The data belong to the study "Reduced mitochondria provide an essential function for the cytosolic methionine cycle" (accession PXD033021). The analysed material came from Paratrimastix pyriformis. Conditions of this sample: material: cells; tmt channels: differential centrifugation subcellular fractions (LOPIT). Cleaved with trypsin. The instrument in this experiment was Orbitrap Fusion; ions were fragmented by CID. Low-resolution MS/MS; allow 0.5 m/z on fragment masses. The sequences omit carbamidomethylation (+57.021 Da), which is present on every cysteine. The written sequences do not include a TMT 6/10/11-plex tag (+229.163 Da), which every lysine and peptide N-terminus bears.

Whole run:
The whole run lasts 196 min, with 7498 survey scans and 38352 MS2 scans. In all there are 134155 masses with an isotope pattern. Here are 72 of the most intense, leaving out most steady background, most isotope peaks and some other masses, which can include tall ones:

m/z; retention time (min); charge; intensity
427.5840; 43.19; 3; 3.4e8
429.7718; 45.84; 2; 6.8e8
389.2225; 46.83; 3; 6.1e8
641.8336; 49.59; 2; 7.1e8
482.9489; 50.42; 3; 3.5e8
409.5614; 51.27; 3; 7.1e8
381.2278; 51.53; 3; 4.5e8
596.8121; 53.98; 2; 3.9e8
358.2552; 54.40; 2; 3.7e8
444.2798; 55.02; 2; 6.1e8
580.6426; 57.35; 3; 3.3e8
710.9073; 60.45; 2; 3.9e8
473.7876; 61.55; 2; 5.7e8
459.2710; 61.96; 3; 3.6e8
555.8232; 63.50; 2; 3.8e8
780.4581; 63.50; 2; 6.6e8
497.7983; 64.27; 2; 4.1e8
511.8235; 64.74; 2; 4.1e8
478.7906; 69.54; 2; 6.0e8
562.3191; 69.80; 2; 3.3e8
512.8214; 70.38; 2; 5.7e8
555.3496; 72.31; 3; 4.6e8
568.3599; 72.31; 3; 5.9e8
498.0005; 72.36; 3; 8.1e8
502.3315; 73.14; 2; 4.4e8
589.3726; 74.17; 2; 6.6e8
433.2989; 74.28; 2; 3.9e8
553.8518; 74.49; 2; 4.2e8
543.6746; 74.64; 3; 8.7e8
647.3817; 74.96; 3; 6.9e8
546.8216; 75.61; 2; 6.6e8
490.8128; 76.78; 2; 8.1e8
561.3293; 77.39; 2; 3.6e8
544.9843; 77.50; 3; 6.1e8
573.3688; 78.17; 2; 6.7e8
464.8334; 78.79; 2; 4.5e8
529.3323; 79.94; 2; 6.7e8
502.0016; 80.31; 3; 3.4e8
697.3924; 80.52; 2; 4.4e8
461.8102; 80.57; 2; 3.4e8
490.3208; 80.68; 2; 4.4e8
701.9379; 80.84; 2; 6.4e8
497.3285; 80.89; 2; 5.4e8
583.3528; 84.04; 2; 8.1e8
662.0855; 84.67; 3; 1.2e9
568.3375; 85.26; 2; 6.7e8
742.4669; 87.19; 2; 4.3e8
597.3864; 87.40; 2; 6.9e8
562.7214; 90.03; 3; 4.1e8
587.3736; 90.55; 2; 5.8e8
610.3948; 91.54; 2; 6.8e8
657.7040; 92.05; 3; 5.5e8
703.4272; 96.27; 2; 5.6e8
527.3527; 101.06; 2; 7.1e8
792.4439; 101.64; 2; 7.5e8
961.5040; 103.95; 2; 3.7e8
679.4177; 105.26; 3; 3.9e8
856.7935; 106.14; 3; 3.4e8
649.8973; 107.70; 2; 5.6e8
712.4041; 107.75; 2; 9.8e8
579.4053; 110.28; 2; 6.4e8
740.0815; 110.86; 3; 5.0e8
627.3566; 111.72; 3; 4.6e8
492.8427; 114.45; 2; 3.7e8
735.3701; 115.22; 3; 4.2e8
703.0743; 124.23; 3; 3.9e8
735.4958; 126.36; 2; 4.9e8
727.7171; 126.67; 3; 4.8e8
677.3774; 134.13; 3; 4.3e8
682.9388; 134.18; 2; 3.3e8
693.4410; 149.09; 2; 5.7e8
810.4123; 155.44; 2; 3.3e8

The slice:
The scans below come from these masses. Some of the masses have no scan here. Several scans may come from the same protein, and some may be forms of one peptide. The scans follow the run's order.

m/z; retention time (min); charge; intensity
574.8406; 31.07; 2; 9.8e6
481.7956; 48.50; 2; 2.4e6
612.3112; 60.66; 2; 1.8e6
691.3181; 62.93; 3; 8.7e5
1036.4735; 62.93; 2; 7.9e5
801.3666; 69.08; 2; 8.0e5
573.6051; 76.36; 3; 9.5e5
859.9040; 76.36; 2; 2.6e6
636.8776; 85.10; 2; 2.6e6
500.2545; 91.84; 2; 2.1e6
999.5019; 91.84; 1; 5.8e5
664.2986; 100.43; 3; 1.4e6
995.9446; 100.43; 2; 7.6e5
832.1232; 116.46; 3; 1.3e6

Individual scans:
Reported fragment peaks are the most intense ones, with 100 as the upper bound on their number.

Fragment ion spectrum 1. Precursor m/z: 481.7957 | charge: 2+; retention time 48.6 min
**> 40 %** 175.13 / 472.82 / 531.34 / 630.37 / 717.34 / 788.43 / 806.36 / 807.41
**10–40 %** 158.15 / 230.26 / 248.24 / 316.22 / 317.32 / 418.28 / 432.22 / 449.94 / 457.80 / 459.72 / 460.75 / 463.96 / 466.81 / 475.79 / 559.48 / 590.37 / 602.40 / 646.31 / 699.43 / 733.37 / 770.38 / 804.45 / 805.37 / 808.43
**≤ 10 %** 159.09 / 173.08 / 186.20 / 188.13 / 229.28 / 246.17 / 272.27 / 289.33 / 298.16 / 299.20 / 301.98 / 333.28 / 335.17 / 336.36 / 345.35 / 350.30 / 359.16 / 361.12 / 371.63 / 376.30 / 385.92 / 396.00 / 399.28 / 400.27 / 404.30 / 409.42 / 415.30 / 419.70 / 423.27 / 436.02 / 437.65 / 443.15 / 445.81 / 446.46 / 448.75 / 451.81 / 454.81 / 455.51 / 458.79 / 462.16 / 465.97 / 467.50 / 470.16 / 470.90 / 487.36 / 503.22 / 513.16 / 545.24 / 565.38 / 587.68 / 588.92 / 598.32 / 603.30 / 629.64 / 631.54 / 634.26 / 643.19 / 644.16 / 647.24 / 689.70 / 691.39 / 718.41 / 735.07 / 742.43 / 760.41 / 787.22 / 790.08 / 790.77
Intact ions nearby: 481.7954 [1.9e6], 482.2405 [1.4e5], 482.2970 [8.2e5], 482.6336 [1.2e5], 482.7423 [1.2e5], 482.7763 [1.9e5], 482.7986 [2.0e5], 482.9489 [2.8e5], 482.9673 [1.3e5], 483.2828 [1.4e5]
Interpreted peaks:
m/z 158.15: y1-NH3
m/z 175.13: y1
m/z 246.17: y2
m/z 316.22: y3-NH3
m/z 418.28: b2
m/z 432.22: y4
m/z 472.82: p-H2O++
m/z 531.34: b3
m/z 545.24: y5
m/z 602.40: a4
m/z 630.37: b4
m/z 631.54: b4 isotope
m/z 646.31: y6
m/z 647.24: y6 isotope
m/z 699.43: b5-H2O
m/z 717.34: b5
m/z 718.41: b5 isotope
m/z 770.38: b6-H2O
m/z 788.43: b6
Possible peptides:
1) STLVSAR - 0.99

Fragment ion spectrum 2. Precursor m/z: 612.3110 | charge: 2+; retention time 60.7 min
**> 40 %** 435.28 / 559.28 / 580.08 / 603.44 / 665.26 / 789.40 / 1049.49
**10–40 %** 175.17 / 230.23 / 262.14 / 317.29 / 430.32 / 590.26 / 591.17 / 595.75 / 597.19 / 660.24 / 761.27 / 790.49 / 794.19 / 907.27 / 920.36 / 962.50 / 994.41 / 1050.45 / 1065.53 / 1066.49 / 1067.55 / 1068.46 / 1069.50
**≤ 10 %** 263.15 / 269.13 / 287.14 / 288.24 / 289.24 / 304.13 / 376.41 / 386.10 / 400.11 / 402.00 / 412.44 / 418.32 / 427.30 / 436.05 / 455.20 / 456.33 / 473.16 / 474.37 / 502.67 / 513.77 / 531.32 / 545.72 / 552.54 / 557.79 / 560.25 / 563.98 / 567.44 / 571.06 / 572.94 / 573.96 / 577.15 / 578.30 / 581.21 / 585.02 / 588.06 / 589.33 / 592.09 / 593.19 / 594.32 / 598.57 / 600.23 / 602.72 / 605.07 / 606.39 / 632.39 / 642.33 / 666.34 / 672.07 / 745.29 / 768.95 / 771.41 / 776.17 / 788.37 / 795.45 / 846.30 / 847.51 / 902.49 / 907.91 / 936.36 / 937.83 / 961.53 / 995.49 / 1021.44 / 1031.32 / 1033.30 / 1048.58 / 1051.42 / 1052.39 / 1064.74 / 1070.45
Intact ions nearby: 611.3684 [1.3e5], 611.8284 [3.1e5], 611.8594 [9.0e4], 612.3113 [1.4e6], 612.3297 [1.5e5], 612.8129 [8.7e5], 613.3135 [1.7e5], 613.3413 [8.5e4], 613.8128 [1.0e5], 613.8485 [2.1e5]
Interpreted peaks:
m/z 175.17: y1
m/z 287.14: y2-NH3
m/z 289.24: a1
m/z 304.13: y2
m/z 317.29: b1
m/z 430.32: b2
m/z 435.28: y3
m/z 531.32: a3
m/z 559.28: b3
m/z 560.25: b3 isotope
m/z 603.44: p-H2O++
m/z 642.33: b4-H2O
m/z 660.24: b4
m/z 665.26: y5
m/z 666.34: y5 isotope
m/z 771.41: b5-H2O
m/z 789.40: b5
m/z 790.49: b5 isotope
m/z 794.19: y6
m/z 902.49: b6-H2O
m/z 907.27: y7
m/z 920.36: b6
m/z 1049.49: b7
m/z 1050.45: b7 isotope
Possible peptides:
1) SIETEMER - 0.99

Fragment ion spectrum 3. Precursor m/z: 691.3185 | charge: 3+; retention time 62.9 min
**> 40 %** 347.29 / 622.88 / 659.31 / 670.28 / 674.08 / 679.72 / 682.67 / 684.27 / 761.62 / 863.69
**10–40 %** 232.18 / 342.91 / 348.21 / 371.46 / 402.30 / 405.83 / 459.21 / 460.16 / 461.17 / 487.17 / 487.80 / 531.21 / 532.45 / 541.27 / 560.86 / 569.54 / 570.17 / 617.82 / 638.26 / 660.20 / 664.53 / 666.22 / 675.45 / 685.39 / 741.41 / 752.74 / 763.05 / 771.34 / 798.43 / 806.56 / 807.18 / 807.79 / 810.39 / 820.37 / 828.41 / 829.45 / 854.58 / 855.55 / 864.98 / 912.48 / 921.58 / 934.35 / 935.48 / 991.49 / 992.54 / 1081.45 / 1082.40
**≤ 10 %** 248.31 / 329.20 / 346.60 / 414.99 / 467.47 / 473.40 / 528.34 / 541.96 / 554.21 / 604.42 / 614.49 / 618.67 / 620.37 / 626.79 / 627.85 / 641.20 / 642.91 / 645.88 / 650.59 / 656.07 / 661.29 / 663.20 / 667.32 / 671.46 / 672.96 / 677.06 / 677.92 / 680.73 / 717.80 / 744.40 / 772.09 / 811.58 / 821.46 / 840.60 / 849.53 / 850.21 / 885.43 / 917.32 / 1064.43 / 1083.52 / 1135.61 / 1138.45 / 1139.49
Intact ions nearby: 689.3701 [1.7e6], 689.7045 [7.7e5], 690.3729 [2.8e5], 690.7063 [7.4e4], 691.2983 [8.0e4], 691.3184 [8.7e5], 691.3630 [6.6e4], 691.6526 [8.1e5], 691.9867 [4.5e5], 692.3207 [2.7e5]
Interpreted peaks:
m/z 232.18: y2
m/z 329.20: y3-H2O
m/z 347.29: y3
m/z 402.30: b2
m/z 459.21: b3
m/z 460.16: y4
m/z 461.17: y4 isotope
m/z 487.17: b8-H2O++
m/z 531.21: y5
m/z 541.27: y9++
m/z 560.86: b9-H2O++
m/z 570.17: b9++
m/z 617.82: b10-H2O++
m/z 622.88: y10++
m/z 626.79: b10++
m/z 666.22: y11++ or b5-H2O
m/z 684.27: b5
m/z 685.39: b5 isotope
m/z 741.41: b6
m/z 771.34: b12++
m/z 807.18: y14++ or b13++
m/z 810.39: b7-H2O
m/z 811.58: b7-H2O isotope
m/z 820.37: y7
m/z 821.46: y7 isotope
m/z 828.41: b7
m/z 829.45: b7 isotope
m/z 863.69: b14++
m/z 917.32: y8-NH3
m/z 934.35: y8
m/z 991.49: b8
m/z 1081.45: y9
m/z 1082.40: y9 isotope
m/z 1138.45: b9
Possible peptides:
1) TAGPQGSYM[Oxidation]NECAIDGR - 0.99

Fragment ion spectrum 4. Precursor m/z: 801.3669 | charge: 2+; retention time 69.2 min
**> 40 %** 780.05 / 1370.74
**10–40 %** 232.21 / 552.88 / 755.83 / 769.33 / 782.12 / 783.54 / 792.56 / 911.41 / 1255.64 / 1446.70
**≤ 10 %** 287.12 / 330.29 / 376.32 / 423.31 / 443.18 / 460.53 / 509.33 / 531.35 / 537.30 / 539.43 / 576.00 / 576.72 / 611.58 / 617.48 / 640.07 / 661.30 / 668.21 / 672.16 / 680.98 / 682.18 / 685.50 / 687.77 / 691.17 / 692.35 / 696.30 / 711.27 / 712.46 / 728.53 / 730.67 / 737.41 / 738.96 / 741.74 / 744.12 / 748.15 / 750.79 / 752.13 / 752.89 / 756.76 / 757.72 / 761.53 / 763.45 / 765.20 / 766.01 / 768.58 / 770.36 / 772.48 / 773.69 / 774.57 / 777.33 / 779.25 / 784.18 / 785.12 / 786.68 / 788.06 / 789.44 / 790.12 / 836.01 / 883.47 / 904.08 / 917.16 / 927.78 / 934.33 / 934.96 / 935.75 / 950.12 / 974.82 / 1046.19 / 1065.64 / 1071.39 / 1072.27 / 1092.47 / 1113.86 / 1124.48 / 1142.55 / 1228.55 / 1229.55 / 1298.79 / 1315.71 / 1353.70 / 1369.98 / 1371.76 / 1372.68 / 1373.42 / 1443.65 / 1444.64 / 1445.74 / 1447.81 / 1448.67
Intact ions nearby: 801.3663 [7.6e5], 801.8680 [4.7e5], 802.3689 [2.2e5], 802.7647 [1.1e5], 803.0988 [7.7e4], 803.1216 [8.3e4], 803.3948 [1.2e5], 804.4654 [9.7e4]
Compared with scan 3, the neutral mass is about 470.21 Da lighter. Shared peaks include scan 3's y2, y5 and y8. Shifted by that mass: that scan's b9 to 668.21 (b4 here).
Interpreted peaks:
m/z 232.21: y2
m/z 287.12: b1
m/z 509.33: a3
m/z 531.35: y5
m/z 537.30: b3
m/z 668.21: b4
m/z 691.17: y6
m/z 692.35: y6 isotope
m/z 765.20: b5-NH3
m/z 766.01: b5-NH3 isotope
m/z 782.12: b5
m/z 792.56: p-H2O++
m/z 911.41: b6
m/z 934.33: y8
m/z 1071.39: b7
m/z 1072.27: b7 isotope
m/z 1124.48: b8-H2O
m/z 1142.55: b8
m/z 1228.55: y10
m/z 1229.55: y10 isotope
m/z 1255.64: b9
m/z 1370.74: b10
m/z 1371.76: b10 isotope
Possible peptides:
1) GSYMNECAIDGR - 0.99

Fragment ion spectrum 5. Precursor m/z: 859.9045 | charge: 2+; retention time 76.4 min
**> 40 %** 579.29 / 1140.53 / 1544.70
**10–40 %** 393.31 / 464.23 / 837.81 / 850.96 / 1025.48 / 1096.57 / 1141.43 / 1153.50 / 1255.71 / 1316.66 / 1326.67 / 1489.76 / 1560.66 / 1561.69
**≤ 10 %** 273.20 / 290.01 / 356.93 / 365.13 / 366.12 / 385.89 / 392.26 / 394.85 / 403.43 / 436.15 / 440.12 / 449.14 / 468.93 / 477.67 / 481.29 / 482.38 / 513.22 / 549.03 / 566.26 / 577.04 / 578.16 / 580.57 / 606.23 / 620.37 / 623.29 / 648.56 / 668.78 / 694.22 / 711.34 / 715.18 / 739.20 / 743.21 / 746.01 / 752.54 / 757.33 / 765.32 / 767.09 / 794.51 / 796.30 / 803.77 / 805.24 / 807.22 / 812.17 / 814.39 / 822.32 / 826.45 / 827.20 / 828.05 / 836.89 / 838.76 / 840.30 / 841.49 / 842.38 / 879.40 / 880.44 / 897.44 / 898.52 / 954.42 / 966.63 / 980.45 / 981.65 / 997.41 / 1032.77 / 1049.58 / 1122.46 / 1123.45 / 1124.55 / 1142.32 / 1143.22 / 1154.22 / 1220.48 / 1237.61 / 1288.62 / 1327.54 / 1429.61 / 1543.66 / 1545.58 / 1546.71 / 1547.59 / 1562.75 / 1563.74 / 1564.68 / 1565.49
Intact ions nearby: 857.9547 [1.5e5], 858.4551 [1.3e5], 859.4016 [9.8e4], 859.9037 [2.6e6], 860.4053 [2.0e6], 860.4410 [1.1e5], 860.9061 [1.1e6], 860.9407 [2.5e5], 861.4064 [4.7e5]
Interpreted peaks:
m/z 393.31: b1
m/z 464.23: b2
m/z 566.26: y4
m/z 579.29: b3
m/z 606.23: y5-NH3
m/z 623.29: y5
m/z 694.22: y6
m/z 711.34: a4
m/z 739.20: b4
m/z 765.32: y7
m/z 822.32: b5-H2O or y8
m/z 840.30: b5
m/z 850.96: p-H2O++
m/z 879.40: y9 or b6-H2O
m/z 897.44: b6
m/z 898.52: b6 isotope
m/z 954.42: b7
m/z 980.45: y10
m/z 981.65: y10 isotope
m/z 997.41: a8
m/z 1025.48: b8
m/z 1096.57: b9
m/z 1122.46: y11-H2O
m/z 1123.45: y11-NH3
m/z 1124.55: y11-NH3 isotope
m/z 1140.53: y11
m/z 1141.43: y11 isotope
m/z 1153.50: b10
m/z 1237.61: y12-H2O
m/z 1255.71: y12
m/z 1288.62: a11
m/z 1316.66: b11
m/z 1326.67: y13
m/z 1327.54: y13 isotope
m/z 1429.61: b12
m/z 1544.70: b13
m/z 1545.58: b13 isotope
Possible peptides:
1) YADCTGGAAGYIDR - 0.99

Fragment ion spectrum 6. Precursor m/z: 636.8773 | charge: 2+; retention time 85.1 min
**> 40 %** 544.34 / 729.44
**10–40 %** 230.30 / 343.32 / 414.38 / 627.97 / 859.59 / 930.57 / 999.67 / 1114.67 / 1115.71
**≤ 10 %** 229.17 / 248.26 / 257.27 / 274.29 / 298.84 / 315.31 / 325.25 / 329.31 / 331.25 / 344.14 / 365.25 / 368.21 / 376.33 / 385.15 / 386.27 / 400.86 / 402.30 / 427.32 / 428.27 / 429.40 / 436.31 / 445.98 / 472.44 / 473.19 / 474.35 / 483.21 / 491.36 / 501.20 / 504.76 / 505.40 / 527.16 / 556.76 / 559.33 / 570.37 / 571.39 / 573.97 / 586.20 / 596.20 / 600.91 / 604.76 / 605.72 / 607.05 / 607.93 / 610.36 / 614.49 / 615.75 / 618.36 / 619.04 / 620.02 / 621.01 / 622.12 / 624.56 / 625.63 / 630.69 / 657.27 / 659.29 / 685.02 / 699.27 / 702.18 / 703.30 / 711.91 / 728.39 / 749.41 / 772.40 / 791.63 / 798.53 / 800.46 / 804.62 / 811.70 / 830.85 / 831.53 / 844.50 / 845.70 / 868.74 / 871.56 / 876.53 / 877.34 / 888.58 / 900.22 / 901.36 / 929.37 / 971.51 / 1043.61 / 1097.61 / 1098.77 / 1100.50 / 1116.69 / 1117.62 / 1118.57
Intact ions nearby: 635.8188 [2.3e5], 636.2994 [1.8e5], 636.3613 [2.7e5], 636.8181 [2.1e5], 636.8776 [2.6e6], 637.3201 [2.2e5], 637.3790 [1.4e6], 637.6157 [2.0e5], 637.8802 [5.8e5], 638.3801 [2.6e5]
Interpreted peaks:
m/z 315.31: a1
m/z 343.32: b1
m/z 386.27: a2
m/z 414.38: b2
m/z 544.34: y5
m/z 614.49: b4
m/z 627.97: p-H2O++
m/z 659.29: y6
m/z 729.44: b5
m/z 772.40: y7
m/z 800.46: b6
m/z 859.59: y8
m/z 871.56: b7
m/z 930.57: y9
m/z 999.67: b8
m/z 1098.77: b9
Possible peptides:
1) LASLDAAQVR - 0.99

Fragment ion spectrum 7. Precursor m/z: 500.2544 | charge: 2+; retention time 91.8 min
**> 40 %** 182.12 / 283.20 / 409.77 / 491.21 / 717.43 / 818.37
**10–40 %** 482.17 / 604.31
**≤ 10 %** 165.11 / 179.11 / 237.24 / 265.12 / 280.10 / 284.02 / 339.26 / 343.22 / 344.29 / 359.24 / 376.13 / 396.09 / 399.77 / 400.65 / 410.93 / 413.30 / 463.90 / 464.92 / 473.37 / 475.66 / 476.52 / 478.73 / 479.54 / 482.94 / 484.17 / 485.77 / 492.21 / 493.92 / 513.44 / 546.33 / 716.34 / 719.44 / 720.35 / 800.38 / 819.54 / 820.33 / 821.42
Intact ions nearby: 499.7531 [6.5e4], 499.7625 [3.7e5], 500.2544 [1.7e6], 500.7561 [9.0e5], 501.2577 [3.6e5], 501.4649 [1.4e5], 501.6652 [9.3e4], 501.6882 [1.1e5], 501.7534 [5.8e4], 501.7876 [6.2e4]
Interpreted peaks:
m/z 165.11: y1-NH3
m/z 182.12: y1
m/z 265.12: y2-H2O
m/z 283.20: y2
m/z 473.37: b3
m/z 491.21: p-H2O++
m/z 604.31: b4
m/z 717.43: b5
m/z 800.38: b6-H2O
m/z 818.37: b6
m/z 819.54: b6 isotope
Possible peptides:
1) GGEMITY - 0.98

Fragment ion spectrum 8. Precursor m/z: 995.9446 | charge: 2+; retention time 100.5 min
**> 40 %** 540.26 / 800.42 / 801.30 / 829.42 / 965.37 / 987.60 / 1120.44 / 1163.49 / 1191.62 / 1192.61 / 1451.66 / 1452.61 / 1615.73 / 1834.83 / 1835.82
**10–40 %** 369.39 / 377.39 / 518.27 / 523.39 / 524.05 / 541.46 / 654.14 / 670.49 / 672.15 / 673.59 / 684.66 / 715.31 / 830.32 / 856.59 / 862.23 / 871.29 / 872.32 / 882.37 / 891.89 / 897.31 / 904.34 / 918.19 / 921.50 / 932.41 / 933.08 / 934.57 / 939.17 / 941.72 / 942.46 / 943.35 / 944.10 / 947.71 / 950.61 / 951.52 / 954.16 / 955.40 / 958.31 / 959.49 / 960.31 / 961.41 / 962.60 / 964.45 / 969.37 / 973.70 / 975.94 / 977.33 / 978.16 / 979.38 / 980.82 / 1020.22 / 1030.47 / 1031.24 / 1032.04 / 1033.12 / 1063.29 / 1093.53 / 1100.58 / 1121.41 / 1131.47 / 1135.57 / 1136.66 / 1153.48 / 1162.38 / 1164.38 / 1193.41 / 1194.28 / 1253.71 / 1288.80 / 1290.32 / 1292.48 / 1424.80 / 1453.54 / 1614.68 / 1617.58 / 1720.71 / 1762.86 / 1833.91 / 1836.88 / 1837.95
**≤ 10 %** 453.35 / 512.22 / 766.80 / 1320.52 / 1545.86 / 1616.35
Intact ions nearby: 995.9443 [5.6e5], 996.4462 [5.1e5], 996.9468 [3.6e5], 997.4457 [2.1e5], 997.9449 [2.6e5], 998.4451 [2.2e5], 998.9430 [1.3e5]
Interpreted peaks:
m/z 377.39: b1
m/z 540.26: y5 or b2
m/z 800.42: y7
m/z 801.30: y7 isotope
m/z 829.42: b4
m/z 932.41: a5
m/z 942.46: b5-H2O
m/z 960.31: b5
m/z 1120.44: b6
m/z 1121.41: b6 isotope
m/z 1162.38: y10
m/z 1191.62: b7
m/z 1451.66: y12 or b9
m/z 1614.68: y13
Possible peptides:
1) FYCEMCAPYPGNPR - 0.99

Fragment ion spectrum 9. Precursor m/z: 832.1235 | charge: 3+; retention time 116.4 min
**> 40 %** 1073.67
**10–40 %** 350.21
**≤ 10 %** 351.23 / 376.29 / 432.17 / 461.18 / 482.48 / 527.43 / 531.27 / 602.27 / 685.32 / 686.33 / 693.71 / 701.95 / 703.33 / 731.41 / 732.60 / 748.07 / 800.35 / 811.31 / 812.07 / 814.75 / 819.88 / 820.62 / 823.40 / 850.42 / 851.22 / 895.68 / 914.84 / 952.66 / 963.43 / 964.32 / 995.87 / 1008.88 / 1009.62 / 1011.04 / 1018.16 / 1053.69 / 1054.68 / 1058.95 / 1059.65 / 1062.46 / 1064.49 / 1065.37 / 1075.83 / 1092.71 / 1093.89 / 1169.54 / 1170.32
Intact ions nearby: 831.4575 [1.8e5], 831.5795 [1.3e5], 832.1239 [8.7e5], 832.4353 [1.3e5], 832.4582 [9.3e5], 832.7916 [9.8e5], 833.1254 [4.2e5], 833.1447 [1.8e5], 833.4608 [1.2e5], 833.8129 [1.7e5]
Interpreted peaks:
m/z 350.21: y3
m/z 351.23: y3 isotope
m/z 701.95: y10++
m/z 850.42: b6
m/z 851.22: b6 isotope
m/z 895.68: b12++
m/z 952.66: b13++
m/z 1092.71: b8
Possible peptides:
1) AMVATFLEPEKNNLQPPH - 0.99

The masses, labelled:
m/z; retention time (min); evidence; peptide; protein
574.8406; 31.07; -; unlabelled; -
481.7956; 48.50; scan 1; STLVSAR; CCR4-NOT transcription complex subunit 3 (A0ABQ8UAW5)
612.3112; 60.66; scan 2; SIETEMER; CCR4-NOT transcription complex subunit 3 (A0ABQ8UAW5)
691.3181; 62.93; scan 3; TAGPQGSYM[Oxidation]NECAIDGR; Phosphoglucomutase (A0ABQ8UQT0)
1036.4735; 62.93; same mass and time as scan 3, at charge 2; TAGPQGSYM[Oxidation]NECAIDGR; Phosphoglucomutase (A0ABQ8UQT0)
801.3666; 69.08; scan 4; GSYMNECAIDGR; Phosphoglucomutase (A0ABQ8UQT0)
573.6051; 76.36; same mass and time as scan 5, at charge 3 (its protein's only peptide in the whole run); YADCTGGAAGYIDR; Heparan-alpha-glucosaminide N-acetyltransferase (A0ABQ8UAY2) (rests on one peptide)
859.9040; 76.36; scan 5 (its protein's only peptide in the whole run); YADCTGGAAGYIDR; Heparan-alpha-glucosaminide N-acetyltransferase (A0ABQ8UAY2) (rests on one peptide)
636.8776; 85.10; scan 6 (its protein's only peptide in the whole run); LASLDAAQVR; GH18 domain-containing protein (A0ABQ8UNF1) (rests on one peptide)
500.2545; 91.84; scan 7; GGEMITY; Phosphoglucomutase (A0ABQ8UQT0)
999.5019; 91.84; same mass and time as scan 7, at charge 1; GGEMITY; Phosphoglucomutase (A0ABQ8UQT0)
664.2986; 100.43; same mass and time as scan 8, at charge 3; FYCEMCAPYPGNPR; Phosphoglucomutase (A0ABQ8UQT0)
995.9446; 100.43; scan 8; FYCEMCAPYPGNPR; Phosphoglucomutase (A0ABQ8UQT0)
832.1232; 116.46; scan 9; AMVATFLEPEKNNLQPPH; Phosphoglucomutase (A0ABQ8UQT0)

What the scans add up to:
- Scans 1 and 2: 2 peptides of CCR4-NOT transcription complex subunit 3 (PAPYR_9958, A0ABQ8UAW5). These scans cover residues 75-81 and 83-90 of its 683 residues.
- Scans 3, 4, 7, 8 and 9: 5 peptides of Phosphoglucomutase (PAPYR_2084, A0ABQ8UQT0). These scans cover residues 484-500, 531-537, 558-571 and 580-597 of its 597 residues.